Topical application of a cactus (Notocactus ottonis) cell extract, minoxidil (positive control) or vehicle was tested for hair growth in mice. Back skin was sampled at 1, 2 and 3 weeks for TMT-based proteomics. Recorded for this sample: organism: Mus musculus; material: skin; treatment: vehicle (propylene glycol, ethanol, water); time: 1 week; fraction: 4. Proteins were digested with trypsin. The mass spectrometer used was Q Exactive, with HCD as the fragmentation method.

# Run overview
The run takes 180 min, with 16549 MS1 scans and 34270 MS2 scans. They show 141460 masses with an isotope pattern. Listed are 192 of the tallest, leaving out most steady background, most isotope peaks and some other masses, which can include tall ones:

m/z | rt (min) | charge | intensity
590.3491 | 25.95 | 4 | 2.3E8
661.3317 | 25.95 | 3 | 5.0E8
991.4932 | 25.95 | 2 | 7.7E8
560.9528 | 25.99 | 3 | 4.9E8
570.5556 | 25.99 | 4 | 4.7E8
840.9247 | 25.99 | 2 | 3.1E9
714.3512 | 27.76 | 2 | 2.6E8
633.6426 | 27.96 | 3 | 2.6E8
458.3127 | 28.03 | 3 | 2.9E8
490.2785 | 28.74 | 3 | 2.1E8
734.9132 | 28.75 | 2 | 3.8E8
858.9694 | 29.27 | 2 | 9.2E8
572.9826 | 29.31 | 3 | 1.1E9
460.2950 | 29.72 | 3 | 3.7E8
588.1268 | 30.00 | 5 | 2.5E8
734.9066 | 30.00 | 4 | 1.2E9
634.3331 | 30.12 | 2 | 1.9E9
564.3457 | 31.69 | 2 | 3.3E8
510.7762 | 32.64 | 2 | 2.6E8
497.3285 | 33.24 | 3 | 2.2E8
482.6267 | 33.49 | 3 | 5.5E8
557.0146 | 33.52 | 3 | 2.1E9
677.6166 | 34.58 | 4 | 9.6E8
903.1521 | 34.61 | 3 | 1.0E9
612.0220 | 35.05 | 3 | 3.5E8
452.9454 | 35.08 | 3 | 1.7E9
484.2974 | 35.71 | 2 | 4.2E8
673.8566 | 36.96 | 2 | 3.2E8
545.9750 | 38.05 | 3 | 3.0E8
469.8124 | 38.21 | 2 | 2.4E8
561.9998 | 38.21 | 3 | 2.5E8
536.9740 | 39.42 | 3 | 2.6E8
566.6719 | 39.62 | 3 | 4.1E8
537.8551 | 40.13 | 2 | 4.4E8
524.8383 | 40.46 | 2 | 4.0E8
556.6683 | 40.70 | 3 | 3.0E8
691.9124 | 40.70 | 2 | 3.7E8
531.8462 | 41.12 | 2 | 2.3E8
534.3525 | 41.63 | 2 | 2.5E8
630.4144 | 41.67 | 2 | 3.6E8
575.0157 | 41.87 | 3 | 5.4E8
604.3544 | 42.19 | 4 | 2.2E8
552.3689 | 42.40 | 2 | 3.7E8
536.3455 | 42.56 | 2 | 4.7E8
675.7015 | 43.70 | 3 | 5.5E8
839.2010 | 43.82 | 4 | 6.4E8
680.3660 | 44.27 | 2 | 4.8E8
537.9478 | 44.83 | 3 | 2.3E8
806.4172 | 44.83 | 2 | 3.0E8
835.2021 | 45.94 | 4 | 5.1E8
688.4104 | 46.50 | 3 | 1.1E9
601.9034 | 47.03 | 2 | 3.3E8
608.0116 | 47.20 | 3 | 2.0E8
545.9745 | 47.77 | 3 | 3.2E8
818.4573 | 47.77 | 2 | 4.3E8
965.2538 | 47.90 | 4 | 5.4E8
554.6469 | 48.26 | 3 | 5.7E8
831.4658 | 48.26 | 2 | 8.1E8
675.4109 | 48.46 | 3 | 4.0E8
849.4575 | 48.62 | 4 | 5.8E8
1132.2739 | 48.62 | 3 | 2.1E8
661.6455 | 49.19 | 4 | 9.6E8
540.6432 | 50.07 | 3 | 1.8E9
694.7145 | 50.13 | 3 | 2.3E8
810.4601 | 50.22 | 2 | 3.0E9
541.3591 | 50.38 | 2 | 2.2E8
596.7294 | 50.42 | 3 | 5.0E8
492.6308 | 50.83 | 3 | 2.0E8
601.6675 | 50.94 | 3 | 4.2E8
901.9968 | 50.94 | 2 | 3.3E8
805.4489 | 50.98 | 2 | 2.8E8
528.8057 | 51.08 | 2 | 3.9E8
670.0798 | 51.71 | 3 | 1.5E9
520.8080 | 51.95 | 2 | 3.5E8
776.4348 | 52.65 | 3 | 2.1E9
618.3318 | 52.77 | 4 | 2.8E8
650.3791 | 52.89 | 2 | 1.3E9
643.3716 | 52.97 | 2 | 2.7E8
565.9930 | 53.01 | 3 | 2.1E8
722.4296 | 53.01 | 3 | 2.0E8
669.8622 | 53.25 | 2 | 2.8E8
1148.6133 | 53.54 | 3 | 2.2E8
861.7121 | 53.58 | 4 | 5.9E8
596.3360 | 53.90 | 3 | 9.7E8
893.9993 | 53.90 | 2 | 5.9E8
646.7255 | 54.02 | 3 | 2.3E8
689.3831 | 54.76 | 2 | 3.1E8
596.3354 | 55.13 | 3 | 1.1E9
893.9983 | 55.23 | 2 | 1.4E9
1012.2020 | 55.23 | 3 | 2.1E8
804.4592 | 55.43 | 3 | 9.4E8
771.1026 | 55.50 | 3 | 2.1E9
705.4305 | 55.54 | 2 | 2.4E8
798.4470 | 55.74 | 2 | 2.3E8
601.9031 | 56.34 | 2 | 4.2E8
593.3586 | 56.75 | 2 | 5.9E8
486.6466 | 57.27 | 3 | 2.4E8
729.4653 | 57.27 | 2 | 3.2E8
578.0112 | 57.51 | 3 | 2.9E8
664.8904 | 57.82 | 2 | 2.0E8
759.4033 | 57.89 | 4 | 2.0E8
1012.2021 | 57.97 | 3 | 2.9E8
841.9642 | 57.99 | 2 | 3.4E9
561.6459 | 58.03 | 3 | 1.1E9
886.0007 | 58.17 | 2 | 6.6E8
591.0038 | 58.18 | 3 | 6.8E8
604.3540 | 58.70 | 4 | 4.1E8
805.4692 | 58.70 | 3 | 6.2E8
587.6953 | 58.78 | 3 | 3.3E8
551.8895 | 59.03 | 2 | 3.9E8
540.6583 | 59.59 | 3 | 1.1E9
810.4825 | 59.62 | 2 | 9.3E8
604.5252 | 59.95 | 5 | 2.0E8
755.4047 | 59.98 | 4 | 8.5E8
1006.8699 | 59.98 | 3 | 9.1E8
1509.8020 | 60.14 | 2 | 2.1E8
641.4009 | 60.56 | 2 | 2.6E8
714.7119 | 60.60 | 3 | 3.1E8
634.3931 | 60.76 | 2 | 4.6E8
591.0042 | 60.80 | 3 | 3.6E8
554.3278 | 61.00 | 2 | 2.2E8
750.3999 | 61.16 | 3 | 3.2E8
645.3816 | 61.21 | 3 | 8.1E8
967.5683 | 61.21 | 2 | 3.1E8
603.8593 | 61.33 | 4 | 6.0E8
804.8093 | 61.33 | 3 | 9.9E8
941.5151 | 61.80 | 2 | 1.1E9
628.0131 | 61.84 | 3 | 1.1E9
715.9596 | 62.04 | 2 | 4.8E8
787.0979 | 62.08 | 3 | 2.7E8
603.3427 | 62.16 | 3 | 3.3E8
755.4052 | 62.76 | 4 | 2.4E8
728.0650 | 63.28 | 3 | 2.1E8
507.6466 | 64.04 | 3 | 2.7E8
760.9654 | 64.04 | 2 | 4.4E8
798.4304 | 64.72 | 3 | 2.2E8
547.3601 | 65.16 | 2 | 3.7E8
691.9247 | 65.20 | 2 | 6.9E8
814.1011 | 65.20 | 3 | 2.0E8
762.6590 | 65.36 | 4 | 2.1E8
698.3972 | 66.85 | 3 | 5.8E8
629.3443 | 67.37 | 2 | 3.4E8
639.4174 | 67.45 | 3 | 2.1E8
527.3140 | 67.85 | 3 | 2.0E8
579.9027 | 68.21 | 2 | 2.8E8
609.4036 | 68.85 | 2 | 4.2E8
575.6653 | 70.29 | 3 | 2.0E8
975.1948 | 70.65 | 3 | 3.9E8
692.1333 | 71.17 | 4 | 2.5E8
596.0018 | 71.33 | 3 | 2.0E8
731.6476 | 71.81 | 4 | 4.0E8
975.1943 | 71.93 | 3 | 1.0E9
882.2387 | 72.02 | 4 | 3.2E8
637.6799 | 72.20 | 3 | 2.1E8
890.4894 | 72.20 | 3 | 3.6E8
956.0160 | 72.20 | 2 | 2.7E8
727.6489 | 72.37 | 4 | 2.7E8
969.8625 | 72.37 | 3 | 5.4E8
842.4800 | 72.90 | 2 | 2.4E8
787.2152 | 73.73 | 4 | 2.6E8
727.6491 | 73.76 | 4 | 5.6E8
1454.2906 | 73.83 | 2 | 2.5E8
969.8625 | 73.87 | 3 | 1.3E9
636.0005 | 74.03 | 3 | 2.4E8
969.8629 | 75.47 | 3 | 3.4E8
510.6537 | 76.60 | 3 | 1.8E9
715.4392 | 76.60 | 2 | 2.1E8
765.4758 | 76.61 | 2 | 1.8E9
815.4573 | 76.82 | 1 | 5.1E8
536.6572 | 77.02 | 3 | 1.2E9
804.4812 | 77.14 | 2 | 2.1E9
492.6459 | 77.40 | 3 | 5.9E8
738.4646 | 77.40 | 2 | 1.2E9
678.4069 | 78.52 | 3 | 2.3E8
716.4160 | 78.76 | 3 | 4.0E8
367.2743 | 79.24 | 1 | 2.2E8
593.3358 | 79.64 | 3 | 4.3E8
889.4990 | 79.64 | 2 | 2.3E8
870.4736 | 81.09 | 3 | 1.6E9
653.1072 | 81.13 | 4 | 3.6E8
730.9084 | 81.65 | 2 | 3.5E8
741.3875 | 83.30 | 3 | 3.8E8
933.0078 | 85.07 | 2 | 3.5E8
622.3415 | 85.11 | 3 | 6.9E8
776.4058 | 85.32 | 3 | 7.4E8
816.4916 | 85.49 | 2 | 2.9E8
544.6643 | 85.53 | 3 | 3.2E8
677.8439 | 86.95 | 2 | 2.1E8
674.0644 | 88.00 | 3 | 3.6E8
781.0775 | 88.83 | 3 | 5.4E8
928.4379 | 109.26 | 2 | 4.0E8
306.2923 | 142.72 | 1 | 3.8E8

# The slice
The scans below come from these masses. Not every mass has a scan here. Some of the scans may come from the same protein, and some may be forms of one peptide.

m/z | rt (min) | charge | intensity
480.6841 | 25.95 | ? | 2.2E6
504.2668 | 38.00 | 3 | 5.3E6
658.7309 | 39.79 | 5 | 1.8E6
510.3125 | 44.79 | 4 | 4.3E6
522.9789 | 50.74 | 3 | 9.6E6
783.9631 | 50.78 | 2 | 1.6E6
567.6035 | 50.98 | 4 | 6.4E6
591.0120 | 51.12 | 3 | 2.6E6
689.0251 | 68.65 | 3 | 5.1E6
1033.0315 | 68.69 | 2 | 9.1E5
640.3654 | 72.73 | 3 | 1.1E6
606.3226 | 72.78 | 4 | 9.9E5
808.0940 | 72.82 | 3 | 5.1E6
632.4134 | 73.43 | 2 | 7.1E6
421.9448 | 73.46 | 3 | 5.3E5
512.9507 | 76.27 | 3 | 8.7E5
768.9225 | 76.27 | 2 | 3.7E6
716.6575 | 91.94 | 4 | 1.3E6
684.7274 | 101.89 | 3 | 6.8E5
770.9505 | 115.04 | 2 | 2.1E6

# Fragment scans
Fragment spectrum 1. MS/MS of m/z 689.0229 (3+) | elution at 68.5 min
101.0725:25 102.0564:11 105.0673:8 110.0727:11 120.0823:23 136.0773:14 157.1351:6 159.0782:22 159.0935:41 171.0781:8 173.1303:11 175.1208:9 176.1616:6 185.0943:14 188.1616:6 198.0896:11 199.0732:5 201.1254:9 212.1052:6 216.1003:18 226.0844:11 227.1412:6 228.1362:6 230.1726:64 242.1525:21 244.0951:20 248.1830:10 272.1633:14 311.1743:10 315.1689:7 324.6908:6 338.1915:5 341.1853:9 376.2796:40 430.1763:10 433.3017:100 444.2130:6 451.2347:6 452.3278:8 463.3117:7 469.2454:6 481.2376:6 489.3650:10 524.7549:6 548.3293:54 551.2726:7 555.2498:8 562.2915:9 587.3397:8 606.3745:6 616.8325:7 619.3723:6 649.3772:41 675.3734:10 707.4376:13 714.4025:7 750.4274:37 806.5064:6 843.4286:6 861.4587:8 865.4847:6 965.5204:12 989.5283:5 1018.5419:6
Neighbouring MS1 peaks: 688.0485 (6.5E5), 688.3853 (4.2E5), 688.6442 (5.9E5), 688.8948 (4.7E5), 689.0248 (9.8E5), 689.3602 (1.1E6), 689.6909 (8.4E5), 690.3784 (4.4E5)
Peak labels: 101.0725: imm(Q), 102.0564: imm(E), 159.0782: b2, 159.0935: imm(W), 173.1303: internal SI-CO, 198.0896: internal QS-H2O, 201.1254: internal SI, 216.1003: internal QS, 226.0844: internal NE-H2O, 228.1362: internal IN, 230.1726: cleaved tag, 242.1525: internal LQ, 244.0951: internal NE, 272.1633: b3, 315.1689: internal SIN, 376.2796: y1, 430.1763: internal NEW, 433.3017: y2, 444.2130: internal SINE, 469.2454: b5-H2O, 548.3293: y3, 649.3772: y4, 750.4274: y5, 843.4286: b8, 861.4587: y6-NH3, 965.5204: y7, 1018.5419: y8-H2O
Putative peptide: SALQSINEWASQTTDGK[TMT6plex]
Reliability: 99%

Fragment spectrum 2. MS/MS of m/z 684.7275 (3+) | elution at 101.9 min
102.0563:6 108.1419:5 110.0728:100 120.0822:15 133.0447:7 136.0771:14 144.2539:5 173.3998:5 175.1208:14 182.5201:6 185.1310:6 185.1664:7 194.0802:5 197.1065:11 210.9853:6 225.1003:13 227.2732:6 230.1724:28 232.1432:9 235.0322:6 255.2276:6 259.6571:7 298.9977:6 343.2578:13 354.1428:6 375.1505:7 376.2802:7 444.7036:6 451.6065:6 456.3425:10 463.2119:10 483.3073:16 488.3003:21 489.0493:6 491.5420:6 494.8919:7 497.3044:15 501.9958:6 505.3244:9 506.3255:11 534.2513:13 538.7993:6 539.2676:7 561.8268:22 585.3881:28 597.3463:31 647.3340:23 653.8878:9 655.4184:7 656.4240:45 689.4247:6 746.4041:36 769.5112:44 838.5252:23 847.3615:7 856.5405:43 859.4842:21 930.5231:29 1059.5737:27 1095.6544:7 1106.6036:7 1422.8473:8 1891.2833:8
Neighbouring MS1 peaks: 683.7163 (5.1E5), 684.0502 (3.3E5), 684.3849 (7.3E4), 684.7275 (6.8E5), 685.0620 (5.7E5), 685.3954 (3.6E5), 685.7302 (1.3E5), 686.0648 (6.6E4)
Peak labels: 102.0563: imm(E), 110.0728: imm(H), 133.0447: imm(C(cam)), 175.1208: y1, 185.1310: internal AL, 197.1065: internal SH-CO, 225.1003: internal SH, 230.1724: cleaved tag, 232.1432: y2, 343.2578: b1, 354.1428: internal SHE, 375.1505: y3-NH3, 456.3425: b2, 463.2119: y4, 488.3003: b7-H2O^2, 497.3044: b7^2, 534.2513: y5, 561.8268: b8^2, 585.3881: b3, 597.3463: b9^2, 647.3340: y6, 653.8878: b10^2, 656.4240: b4, 746.4041: y7, 769.5112: b5, 838.5252: b6-H2O, 856.5405: b6, 859.4842: y8, 930.5231: y9, 1059.5737: y10
Putative peptide: [TMT6plex]-LIEALSHEAIVLAAC[Carbamidomethyl]GR
Reliability: 99%

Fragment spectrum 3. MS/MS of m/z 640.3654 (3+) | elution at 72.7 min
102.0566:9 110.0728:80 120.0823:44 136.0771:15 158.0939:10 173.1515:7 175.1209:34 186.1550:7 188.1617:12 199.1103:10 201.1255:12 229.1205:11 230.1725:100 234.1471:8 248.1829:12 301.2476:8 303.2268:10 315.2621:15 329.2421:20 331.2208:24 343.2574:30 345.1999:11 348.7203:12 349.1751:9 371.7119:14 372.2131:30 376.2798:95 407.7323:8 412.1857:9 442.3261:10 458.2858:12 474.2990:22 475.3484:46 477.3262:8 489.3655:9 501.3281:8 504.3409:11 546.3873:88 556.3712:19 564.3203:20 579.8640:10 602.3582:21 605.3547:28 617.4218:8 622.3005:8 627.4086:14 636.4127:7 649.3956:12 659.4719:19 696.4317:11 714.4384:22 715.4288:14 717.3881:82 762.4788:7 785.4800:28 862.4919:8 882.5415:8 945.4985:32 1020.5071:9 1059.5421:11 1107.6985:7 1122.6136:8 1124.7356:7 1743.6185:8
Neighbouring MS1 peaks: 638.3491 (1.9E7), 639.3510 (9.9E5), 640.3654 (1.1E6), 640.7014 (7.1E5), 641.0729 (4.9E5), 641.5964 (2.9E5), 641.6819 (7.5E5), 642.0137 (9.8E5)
Peak labels: 230.1725: cleaved tag, 315.2621: a1, 343.2574: b1, 376.2798: y1, 474.2990: b2, 475.3484: y2, 546.3873: y3, 602.3582: b3, 659.4719: y4, 717.3881: b4, 945.4985: b6, 1059.5421: b7
Putative peptide: [TMT6plex]-LMQDLDNNSIAVK[TMT6plex]
Reliability: 99%

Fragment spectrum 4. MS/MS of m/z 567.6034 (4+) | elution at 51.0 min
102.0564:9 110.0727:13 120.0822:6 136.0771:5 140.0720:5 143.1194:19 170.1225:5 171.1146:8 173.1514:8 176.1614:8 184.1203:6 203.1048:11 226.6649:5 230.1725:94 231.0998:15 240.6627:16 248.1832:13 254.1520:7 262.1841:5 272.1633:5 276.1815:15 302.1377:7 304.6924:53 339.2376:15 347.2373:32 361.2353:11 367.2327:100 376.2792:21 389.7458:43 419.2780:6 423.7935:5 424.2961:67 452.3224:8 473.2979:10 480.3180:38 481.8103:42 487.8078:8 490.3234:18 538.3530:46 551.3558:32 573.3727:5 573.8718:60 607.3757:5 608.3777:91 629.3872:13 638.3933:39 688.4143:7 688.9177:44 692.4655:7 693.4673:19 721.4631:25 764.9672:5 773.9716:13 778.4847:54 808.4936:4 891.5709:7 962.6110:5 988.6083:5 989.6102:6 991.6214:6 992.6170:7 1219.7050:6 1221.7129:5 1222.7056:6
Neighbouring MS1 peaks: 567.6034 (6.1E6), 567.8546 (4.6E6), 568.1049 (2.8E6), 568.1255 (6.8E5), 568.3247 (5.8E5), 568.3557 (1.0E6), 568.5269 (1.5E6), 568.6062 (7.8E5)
Peak labels: 102.0564: imm(E), 110.0727: imm(H), 143.1194: internal GL-CO, 171.1146: internal GL, 184.1203: b1^2, 203.1048: internal TE-CO, 230.1725: cleaved tag, 231.0998: internal TE, 240.6627: b2^2, 254.1520: internal GLT-H2O, 272.1633: internal GLT, 276.1815: b3^2, 302.1377: internal TEA, 304.6924: b4^2, 339.2376: a1, 361.2353: b5^2, 367.2327: b1, 376.2792: y1, 389.7458: b6^2, 424.2961: y3^2, 452.3224: a2, 473.2979: y2-NH3, 480.3180: b2, 481.8103: y4^2, 487.8078: b8-H2O^2, 490.3234: y2, 538.3530: y5^2, 551.3558: b3, 573.8718: y6^2, 608.3777: b4, 629.3872: y7-H2O^2, 638.3933: y7^2, 688.9177: y8^2, 693.4673: a5, 721.4631: b5, 764.9672: y10-H2O^2, 773.9716: y10^2, 778.4847: b6, 891.5709: b7, 962.6110: y4, 992.6170: b8
Putative peptide: [TMT6plex]-HLAGLGLTEAIDK[TMT6plex]NK[TMT6plex]
Reliability: 99%

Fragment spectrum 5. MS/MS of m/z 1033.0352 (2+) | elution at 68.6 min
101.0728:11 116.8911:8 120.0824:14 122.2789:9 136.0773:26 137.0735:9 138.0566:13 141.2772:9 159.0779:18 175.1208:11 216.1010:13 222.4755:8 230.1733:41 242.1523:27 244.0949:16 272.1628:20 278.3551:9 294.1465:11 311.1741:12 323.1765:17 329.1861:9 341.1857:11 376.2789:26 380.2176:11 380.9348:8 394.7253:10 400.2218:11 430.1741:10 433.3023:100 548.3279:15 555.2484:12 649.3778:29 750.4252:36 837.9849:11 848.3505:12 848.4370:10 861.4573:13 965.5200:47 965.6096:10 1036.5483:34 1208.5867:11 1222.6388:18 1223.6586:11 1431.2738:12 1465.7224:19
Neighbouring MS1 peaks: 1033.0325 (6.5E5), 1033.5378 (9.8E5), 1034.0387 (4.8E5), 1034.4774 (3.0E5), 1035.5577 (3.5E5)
Same neutral mass as scan 1, at another charge and at about the same time. Recurring here: that scan's b2, b3, y1, y2, y3, y4, y5 and y7.
Peak labels: 101.0728: imm(Q), 159.0779: b2, 216.1010: internal QS, 230.1733: cleaved tag, 242.1523: internal LQ, 244.0949: internal NE, 272.1628: b3, 311.1741: internal LQS-H2O, 329.1861: internal LQS, 376.2789: y1, 400.2218: b4, 430.1741: internal NEW, 433.3023: y2, 548.3279: y3, 649.3778: y4, 750.4252: y5, 861.4573: y6-NH3, 965.5200: y7, 1036.5483: y8, 1222.6388: y9, 1465.7224: y11
Putative peptide: SALQSINEWASQTTDGK[TMT6plex]
Reliability: 99%

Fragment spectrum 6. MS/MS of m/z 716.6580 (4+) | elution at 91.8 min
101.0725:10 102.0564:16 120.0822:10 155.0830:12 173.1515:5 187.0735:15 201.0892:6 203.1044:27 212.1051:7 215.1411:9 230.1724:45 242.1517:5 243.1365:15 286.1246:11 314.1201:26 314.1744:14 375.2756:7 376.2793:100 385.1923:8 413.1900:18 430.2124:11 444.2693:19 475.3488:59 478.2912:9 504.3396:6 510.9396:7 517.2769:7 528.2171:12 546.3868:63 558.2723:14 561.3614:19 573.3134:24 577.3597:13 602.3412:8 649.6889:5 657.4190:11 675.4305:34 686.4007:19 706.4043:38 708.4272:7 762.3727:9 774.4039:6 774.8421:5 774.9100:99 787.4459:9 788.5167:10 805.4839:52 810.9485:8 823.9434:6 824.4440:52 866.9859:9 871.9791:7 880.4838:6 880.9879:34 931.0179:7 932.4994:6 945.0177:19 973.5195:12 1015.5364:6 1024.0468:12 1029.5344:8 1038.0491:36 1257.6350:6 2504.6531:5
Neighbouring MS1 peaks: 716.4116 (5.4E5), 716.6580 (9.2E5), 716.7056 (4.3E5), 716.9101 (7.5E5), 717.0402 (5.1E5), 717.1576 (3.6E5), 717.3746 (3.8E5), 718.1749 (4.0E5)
Peak labels: 101.0725: imm(Q), 102.0564: imm(E), 187.0735: internal GE, 201.0892: internal EA, 215.1411: internal LT, 230.1724: cleaved tag, 242.1517: internal LQ, 243.1365: internal EL, 314.1744: internal LEA, 376.2793: y1, 444.2693: b2, 475.3488: y2, 546.3868: y3, 573.3134: b3, 602.3412: internal EK[TMT6plex]D, 657.4190: y4-H2O, 675.4305: y4, 686.4007: b4, 706.4043: y11-H2O^2, 762.3727: internal C[Carbamidomethyl]EK[TMT6plex]D, 774.9100: b9^2, 787.4459: b5, 788.5167: y5, 824.4440: b10^2, 871.9791: b11-H2O^2, 880.9879: b11^2, 945.0177: b12^2, 973.5195: b13^2, 1029.5344: b14-NH3^2, 1038.0491: b14^2
Putative peptide: [TMT6plex]-VDELTC[Carbamidomethyl]EK[TMT6plex]DVLQGELEAVK[TMT6plex] with an M+1 precursor
Reliability: 99%

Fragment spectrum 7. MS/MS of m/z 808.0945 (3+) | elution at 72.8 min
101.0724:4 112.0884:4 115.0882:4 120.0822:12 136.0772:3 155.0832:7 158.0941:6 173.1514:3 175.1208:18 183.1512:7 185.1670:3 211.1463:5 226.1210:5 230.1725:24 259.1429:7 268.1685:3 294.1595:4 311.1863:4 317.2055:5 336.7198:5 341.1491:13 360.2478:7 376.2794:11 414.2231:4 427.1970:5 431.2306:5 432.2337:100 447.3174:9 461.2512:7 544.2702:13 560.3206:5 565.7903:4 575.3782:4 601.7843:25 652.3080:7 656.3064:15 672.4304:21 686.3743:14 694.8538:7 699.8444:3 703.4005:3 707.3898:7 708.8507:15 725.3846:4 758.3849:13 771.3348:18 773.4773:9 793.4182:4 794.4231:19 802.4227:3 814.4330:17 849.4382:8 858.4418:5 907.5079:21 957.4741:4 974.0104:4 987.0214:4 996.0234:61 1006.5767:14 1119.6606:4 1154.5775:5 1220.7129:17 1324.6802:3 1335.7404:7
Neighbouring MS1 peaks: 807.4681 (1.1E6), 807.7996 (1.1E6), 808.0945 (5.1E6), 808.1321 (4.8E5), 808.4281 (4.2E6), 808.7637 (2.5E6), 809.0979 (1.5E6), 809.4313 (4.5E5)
Peak labels: 101.0724: imm(Q), 112.0884: imm(R-NH3), 120.0822: imm(F), 155.0832: internal PG, 158.0941: y1-NH3, 175.1208: y1, 230.1725: cleaved tag, 259.1429: y2-NH3, 311.1863: internal PGR, 317.2055: b1, 414.2231: b2-H2O, 432.2337: b2, 461.2512: y4, 544.2702: b8^2, 560.3206: y5, 601.7843: b9^2, 652.3080: b10^2, 656.3064: internal PGRETD, 699.8444: b11-H2O^2, 707.3898: y6, 708.8507: b11^2, 725.3846: b5-NH3, 758.3849: b12^2, 794.4231: y7, 802.4227: prec-NH3^3, 849.4382: b14-H2O^2, 858.4418: b14^2, 907.5079: y8, 987.0214: y18-H2O^2, 996.0234: y18^2, 1006.5767: y9, 1119.6606: y10, 1220.7129: y11, 1335.7404: y12
Putative peptide: [TMT6plex]-SDPGRETDDTLVLSFVGQTR
Reliability: 99%
Probably mixed in: [TMT6plex]-VNAGDQPGADLGPLITPQAK[TMT6plex]/3 at m/z 807.46, with 376.2794: y1, 447.3174: y2, 575.3782: y3, 672.4304: y4, 686.3743: b5, 773.4773: y5, 814.4330: b6, 1154.5775: b10, 1324.6802: b12

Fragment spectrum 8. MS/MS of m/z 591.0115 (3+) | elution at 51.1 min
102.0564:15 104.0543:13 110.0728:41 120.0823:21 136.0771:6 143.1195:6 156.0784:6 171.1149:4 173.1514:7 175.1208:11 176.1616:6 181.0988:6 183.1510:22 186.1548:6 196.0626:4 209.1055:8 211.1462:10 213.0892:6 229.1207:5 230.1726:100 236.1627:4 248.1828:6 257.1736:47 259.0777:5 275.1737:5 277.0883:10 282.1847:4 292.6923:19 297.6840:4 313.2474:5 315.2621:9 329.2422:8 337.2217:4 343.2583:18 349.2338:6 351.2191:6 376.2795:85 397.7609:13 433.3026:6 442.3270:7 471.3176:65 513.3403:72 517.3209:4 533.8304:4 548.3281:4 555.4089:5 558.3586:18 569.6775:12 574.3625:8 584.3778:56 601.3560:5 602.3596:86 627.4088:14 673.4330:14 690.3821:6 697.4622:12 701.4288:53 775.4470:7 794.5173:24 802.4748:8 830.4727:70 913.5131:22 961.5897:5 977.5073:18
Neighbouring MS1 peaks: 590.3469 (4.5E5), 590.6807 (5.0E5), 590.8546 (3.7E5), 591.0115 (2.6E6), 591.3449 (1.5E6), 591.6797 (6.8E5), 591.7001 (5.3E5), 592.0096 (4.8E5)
Peak labels: 102.0564: imm(E), 104.0543: imm(M), 110.0728: imm(H), 183.1510: internal PL-CO, 209.1055: internal AH, 211.1462: internal PL, 229.1207: internal VE, 230.1726: cleaved tag, 257.1736: y2^2, 259.0777: internal EM[Oxidation]-H2O, 277.0883: internal EM[Oxidation], 282.1847: internal PLA, 292.6923: y3^2, 315.2621: a1, 343.2583: b1, 349.2338: y4^2, 376.2795: y1, 397.7609: y5^2, 471.3176: b2, 513.3403: y2, 569.6775: prec-CH4SO^3, 574.3625: a3, 584.3778: y3, 602.3596: b3, 673.4330: a4, 697.4622: y4, 701.4288: b4, 794.5173: y5, 802.4748: a5, 830.4727: b5, 913.5131: b6-CH4SO, 977.5073: b6
Putative peptide: [TMT6plex]-LQMVEM[Oxidation]PLAHK[TMT6plex]
Reliability: 99%

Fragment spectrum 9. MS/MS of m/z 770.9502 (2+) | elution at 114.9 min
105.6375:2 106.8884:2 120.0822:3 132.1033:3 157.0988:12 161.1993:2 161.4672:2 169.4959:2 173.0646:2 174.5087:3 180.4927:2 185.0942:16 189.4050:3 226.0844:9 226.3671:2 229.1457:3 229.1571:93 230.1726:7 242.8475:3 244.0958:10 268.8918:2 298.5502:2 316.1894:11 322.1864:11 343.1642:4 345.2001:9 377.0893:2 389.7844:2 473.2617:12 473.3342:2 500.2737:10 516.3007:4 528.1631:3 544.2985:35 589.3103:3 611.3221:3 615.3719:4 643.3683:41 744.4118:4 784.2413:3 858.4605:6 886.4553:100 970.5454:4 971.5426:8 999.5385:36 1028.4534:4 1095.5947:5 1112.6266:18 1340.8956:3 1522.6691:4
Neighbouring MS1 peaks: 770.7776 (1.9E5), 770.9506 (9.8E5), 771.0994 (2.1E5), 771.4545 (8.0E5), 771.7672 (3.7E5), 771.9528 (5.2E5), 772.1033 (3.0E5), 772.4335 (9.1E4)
Peak labels: 132.1033: y1, 157.0988: internal SP-CO, 185.0942: internal SP, 226.0844: internal EN-H2O, 229.1571: y2, 230.1726: cleaved tag, 244.0958: internal EN, 316.1894: y3, 343.1642: internal VEN, 345.2001: b1, 473.2617: b2, 516.3007: a3, 544.2985: b3, 615.3719: a4, 643.3683: b4, 858.4605: a6, 886.4553: b6, 971.5426: a7, 999.5385: b7, 1095.5947: b8-NH3, 1112.6266: b8
Putative peptide: [TMT6plex]-DQAVENILLSPL
Reliability: 99%

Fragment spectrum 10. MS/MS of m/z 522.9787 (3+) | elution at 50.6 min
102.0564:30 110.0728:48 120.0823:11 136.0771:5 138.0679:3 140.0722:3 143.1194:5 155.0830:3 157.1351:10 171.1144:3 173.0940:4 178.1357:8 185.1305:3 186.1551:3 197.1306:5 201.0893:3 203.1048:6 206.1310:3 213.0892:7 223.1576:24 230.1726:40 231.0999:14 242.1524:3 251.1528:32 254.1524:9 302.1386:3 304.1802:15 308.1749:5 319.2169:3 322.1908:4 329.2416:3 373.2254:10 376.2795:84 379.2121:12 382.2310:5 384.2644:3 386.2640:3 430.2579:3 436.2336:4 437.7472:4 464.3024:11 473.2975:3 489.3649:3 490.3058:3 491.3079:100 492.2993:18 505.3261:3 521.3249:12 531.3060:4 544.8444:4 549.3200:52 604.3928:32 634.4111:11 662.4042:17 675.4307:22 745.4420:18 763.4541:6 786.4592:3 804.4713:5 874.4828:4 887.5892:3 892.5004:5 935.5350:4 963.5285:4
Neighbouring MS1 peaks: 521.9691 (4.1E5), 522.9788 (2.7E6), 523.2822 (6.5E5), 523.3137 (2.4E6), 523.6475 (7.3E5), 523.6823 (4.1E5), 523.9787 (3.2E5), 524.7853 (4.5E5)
Peak labels: 102.0564: imm(E), 110.0728: imm(H), 143.1194: internal GL-CO, 157.1351: internal LA-CO, 171.1144: internal GL, 173.0940: internal EA-CO, 185.1305: internal LA, 201.0893: internal EA, 203.1048: internal TE-CO, 213.0892: internal TE-H2O, 223.1576: a2, 230.1726: cleaved tag, 231.0999: internal TE, 242.1524: internal LAG, 251.1528: b2, 302.1386: internal TEA, 304.1802: b3-H2O, 322.1908: b3, 373.2254: b8-H2O^2, 376.2795: y1, 379.2121: b4, 382.2310: b8^2, 437.7472: b9-H2O^2, 464.3024: a5, 473.2975: y2-H2O, 491.3079: y2, 492.2993: b5, 521.3249: a6, 531.3060: b6-H2O, 549.3200: b6, 604.3928: y3, 634.4111: a7, 662.4042: b7, 675.4307: y4, 745.4420: b8-H2O, 763.4541: b8, 786.4592: y5-H2O, 804.4713: y5, 874.4828: b9-H2O, 892.5004: b9, 935.5350: a10, 963.5285: b10
Putative peptide: HLAGLGLTEAIDK[TMT6plex]
Reliability: 99%

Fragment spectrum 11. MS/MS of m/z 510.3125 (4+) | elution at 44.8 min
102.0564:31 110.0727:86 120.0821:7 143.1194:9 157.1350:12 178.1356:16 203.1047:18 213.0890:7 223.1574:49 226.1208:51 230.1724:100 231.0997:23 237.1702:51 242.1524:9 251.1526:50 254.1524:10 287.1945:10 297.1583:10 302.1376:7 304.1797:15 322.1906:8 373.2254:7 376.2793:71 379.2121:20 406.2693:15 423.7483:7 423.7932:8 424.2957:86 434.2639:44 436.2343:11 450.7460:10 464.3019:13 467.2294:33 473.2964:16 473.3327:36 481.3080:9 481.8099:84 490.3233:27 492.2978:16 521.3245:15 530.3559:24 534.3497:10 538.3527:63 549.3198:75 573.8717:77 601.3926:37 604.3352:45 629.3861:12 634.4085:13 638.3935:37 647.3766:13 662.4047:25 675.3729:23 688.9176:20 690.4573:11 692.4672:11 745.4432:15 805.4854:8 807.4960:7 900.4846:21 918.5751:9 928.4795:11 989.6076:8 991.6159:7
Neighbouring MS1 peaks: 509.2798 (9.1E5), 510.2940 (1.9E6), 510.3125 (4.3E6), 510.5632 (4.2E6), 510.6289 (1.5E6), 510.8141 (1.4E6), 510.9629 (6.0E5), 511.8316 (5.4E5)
Compared with scan 4, the neutral mass is about 229.16 Da lighter. Recurring here: that scan's y1, y2, y3^2, y4^2, y5^2, y6^2, y7^2 and y8^2. Shifted by that mass: scan 4's b2 to 251.1526, b3 to 322.1906, b4 to 379.2121, b5 to 492.2978, b6 to 549.3198.
Peak labels: 102.0564: imm(E), 110.0727: imm(H), 203.1047: internal TE-CO, 213.0890: internal TE-H2O, 223.1574: a2, 230.1724: cleaved tag, 231.0997: internal TE, 242.1524: internal LAG, 251.1526: b2, 302.1376: internal TEA, 304.1797: b3-H2O, 322.1906: b3, 373.2254: b8-H2O^2, 376.2793: y1, 379.2121: b4, 424.2957: y3^2, 464.3019: a5, 473.2964: y2-NH3, 481.8099: y4^2, 490.3233: y2, 492.2978: b5, 521.3245: a6, 538.3527: y5^2, 549.3198: b6, 573.8717: y6^2, 629.3861: y7-H2O^2, 634.4085: a7, 638.3935: y7^2, 662.4047: b7, 688.9176: y8^2, 745.4432: b8-H2O
Putative peptide: HLAGLGLTEAIDK[TMT6plex]NK[TMT6plex]
Reliability: 99%

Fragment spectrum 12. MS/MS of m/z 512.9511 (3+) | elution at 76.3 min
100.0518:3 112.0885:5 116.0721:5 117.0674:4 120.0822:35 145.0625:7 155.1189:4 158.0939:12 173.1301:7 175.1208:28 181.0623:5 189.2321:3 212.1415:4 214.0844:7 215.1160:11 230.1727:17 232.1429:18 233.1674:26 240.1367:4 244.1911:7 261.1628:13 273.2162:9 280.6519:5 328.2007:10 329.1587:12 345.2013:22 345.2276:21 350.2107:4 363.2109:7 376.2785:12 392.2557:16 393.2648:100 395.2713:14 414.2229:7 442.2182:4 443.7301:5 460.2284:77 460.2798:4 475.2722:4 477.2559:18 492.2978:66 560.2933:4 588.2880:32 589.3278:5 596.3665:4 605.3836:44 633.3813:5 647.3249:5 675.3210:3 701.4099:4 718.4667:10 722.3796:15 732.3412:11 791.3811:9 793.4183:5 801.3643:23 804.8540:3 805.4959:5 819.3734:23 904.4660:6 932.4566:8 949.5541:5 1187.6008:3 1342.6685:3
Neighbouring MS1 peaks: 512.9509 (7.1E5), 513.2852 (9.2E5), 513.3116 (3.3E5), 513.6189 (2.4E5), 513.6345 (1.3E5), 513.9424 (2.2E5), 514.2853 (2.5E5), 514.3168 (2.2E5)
Peak labels: 112.0885: imm(R-NH3), 117.0674: internal SG-CO, 120.0822: imm(F), 145.0625: internal SG, 158.0939: y1-NH3, 175.1208: y1, 215.1160: y2-NH3, 230.1727: cleaved tag, 232.1429: y2, 233.1674: internal LF-CO, 261.1628: internal LF, 328.2007: y3-NH3, 345.2013: b1, 345.2276: y3, 442.2182: b2-H2O, 460.2284: b2, 492.2978: y4, 560.2933: a3, 588.2880: b3, 605.3836: y5, 647.3249: a4, 675.3210: b4, 718.4667: y6, 732.3412: b5, 791.3811: a6, 801.3643: b6-H2O, 805.4959: y7, 819.3734: b6, 904.4660: a7, 932.4566: b7, 949.5541: y9
Putative peptide: [TMT6plex]-DN[Deamidated]QSGSLLFIGR
Reliability: 99%

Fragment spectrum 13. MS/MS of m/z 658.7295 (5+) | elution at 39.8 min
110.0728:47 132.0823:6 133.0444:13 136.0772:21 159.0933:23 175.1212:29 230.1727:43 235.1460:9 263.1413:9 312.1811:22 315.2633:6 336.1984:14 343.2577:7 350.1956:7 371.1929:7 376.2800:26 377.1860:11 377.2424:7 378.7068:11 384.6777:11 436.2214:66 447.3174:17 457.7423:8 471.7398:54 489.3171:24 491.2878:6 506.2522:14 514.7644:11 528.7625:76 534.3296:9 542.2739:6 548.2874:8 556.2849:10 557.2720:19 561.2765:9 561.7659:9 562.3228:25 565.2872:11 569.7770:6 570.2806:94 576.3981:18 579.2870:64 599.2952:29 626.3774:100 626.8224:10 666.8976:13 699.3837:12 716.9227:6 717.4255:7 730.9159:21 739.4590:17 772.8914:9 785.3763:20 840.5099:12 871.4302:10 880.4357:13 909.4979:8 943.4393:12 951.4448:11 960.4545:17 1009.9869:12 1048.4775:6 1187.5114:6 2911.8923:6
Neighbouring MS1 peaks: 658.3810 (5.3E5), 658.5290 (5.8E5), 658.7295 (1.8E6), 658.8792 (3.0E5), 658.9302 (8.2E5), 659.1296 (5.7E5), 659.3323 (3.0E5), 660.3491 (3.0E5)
Peak labels: 110.0728: imm(H), 133.0444: imm(C(cam)), 159.0933: imm(W), 175.1212: y1, 230.1727: cleaved tag, 312.1811: y2, 350.1956: b4^2, 377.2424: b1, 378.7068: b5^2, 384.6777: y6-NH3^2, 436.2214: b6^2, 471.7398: b7^2, 491.2878: b2, 528.7625: b8^2, 534.3296: a3, 542.2739: y4, 562.3228: b3, 570.2806: b9-H2O^2, 579.2870: b9^2, 599.2952: y5, 626.8224: b10-H2O^2, 699.3837: b4, 772.8914: y11^2, 785.3763: y6, 871.4302: b6, 880.4357: y13^2, 943.4393: y8, 951.4448: y14-H2O^2, 960.4545: y14^2, 1009.9869: y15^2, 1187.5114: y10
Putative peptide: [TMT6plex]-FNAHGDANTIVC[Carbamidomethyl]NTK[TMT6plex]EDGTWGTEHR with an M+1 precursor
Reliability: 99%

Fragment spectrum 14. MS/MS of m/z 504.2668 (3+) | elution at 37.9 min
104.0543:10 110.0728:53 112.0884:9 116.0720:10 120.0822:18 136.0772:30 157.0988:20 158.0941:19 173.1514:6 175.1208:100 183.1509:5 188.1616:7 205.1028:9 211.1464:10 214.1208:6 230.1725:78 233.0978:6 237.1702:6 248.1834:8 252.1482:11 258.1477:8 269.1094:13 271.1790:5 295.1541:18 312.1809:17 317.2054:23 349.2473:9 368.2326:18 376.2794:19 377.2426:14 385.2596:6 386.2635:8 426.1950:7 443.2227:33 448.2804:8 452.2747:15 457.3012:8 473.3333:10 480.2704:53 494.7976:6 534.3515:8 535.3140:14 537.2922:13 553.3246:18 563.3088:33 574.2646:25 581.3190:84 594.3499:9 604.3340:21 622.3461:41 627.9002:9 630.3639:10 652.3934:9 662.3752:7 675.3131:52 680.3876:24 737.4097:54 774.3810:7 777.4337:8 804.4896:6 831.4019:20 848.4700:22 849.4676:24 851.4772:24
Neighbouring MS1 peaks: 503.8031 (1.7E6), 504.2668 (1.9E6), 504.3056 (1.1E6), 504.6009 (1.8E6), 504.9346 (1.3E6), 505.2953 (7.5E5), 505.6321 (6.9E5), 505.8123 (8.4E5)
Peak labels: 104.0543: imm(M), 110.0728: imm(H), 112.0884: imm(R-NH3), 136.0772: imm(Y), 157.0988: internal VG, 158.0941: y1-NH3, 175.1208: y1, 205.1028: internal TM-CO, 230.1725: cleaved tag, 233.0978: internal TM, 258.1477: internal TVG, 269.1094: internal MH, 295.1541: y2-NH3, 312.1809: y2, 317.2054: b1, 426.1950: y3-NH3, 443.2227: y3, 452.2747: a2, 480.2704: b2, 553.3246: a3, 563.3088: b3-H2O, 574.2646: y4, 581.3190: b3, 652.3934: a4, 662.3752: b4-H2O, 675.3131: y5, 680.3876: b4, 737.4097: b5, 774.3810: y6, 831.4019: y7
Putative peptide: [TMT6plex]-SYTVGVTMMHR
Reliability: 99%

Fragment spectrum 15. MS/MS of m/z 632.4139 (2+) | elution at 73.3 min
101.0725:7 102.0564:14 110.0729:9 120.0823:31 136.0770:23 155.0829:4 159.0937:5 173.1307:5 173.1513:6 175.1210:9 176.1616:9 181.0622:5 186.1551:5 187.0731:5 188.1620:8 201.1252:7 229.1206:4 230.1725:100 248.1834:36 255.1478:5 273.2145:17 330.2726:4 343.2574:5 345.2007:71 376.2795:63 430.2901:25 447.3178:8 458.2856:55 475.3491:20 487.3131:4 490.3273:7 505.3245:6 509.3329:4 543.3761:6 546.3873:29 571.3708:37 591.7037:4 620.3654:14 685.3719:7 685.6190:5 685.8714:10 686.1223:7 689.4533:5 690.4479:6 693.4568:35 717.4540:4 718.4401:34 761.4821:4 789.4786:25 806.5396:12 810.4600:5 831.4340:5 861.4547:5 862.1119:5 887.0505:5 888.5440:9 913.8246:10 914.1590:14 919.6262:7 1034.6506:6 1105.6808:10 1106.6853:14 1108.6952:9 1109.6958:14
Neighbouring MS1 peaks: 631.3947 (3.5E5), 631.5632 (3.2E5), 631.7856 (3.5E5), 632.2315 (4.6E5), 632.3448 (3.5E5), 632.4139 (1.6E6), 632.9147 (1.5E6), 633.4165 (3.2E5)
Peak labels: 120.0823: imm(F), 230.1725: cleaved tag, 345.2007: b1, 376.2795: y1, 430.2901: a2, 458.2856: b2, 475.3491: y2, 543.3761: a3, 546.3873: y3, 571.3708: b3, 690.4479: a4, 693.4568: y4, 718.4401: b4, 761.4821: a5, 789.4786: b5, 806.5396: y5, 888.5440: b6, 919.6262: y6
Putative peptide: [TMT6plex]-DIIFAVK[TMT6plex]
Reliability: 99%

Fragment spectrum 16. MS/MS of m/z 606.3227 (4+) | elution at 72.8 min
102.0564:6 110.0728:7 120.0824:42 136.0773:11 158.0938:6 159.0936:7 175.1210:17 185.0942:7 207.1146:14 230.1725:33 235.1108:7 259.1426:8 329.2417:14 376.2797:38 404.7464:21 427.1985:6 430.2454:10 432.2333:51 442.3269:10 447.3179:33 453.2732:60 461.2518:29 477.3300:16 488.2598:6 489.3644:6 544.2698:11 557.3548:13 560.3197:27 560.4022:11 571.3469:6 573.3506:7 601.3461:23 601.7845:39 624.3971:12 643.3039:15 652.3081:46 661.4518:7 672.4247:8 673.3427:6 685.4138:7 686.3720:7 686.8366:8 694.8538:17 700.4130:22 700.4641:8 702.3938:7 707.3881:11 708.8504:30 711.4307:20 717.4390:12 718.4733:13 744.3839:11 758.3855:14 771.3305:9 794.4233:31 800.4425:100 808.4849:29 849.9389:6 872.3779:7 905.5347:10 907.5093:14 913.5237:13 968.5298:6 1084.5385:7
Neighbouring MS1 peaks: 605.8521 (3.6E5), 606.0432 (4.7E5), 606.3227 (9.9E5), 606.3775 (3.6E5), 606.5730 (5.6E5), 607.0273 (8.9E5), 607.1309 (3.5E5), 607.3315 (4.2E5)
The same neutral mass as scan 7, at another charge and at about the same time. Recurring here: scan 7's b11^2, b12^2, y1, y4, y5, y6, y7 and y8.
Peak labels: 102.0564: imm(E), 120.0824: imm(F), 158.0938: y1-NH3, 175.1210: y1, 230.1725: cleaved tag, 259.1426: y2-NH3, 432.2333: b2, 461.2518: y4, 544.2698: b8^2, 560.3197: y5, 601.7845: b9^2, 643.3039: b10-H2O^2, 652.3081: b10^2, 707.3881: y6, 708.8504: b11^2, 758.3855: b12^2, 794.4233: y7, 849.9389: b14-NH3^2, 907.5093: y8
Putative peptide: [TMT6plex]-SDPGRETDDTLVLSFVGQTR
Reliability: 99%

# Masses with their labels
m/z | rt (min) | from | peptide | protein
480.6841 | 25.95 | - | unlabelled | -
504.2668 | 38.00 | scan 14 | [TMT6plex]-SYTVGVTMMHR | Serpinh1
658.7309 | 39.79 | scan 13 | [TMT6plex]-FNAHGDANTIVC[Carbamidomethyl]NTK[TMT6plex]EDGTWGTEHR with an M+1 precursor | Lgals1
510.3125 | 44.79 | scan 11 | HLAGLGLTEAIDK[TMT6plex]NK[TMT6plex] | Serpinh1
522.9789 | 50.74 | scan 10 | HLAGLGLTEAIDK[TMT6plex] | Serpinh1
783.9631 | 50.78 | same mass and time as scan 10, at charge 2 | HLAGLGLTEAIDK[TMT6plex] | Serpinh1
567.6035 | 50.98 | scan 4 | [TMT6plex]-HLAGLGLTEAIDK[TMT6plex]NK[TMT6plex] | Serpinh1
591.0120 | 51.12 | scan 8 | [TMT6plex]-LQMVEM[Oxidation]PLAHK[TMT6plex] | Serpinh1
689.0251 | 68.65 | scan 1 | SALQSINEWASQTTDGK[TMT6plex] | Serpinh1
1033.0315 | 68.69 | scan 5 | SALQSINEWASQTTDGK[TMT6plex] | Serpinh1
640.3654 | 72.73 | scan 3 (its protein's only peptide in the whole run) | [TMT6plex]-LMQDLDNNSIAVK[TMT6plex] | Pcm1 (rests on one peptide)
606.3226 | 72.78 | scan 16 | [TMT6plex]-SDPGRETDDTLVLSFVGQTR | Ddb1
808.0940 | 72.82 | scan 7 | [TMT6plex]-SDPGRETDDTLVLSFVGQTR | Ddb1
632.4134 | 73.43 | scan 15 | [TMT6plex]-DIIFAVK[TMT6plex] | Pdhb
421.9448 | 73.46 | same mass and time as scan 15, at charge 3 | [TMT6plex]-DIIFAVK[TMT6plex] | Pdhb
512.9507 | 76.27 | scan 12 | [TMT6plex]-DN[Deamidated]QSGSLLFIGR | Serpinh1
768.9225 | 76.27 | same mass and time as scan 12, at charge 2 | [TMT6plex]-DN[Deamidated]QSGSLLFIGR | Serpinh1
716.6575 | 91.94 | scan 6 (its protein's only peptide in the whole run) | [TMT6plex]-VDELTC[Carbamidomethyl]EK[TMT6plex]DVLQGELEAVK[TMT6plex] with an M+1 precursor | Spag9 (rests on one peptide)
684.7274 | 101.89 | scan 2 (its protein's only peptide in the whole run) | [TMT6plex]-LIEALSHEAIVLAAC[Carbamidomethyl]GR | Rcc2 (rests on one peptide)
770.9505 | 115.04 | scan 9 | [TMT6plex]-DQAVENILLSPL | Serpinh1

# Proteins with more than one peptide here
- Scans 1, 4, 5, 8, 9, 10, 11, 12 and 14: 7 peptides of Serpin H1 (Serpinh1, P19324, Mus musculus). These scans cover residues 60-71, 167-183, 228-238, 252-262, 319-333 and 393-404 of its 417 residues.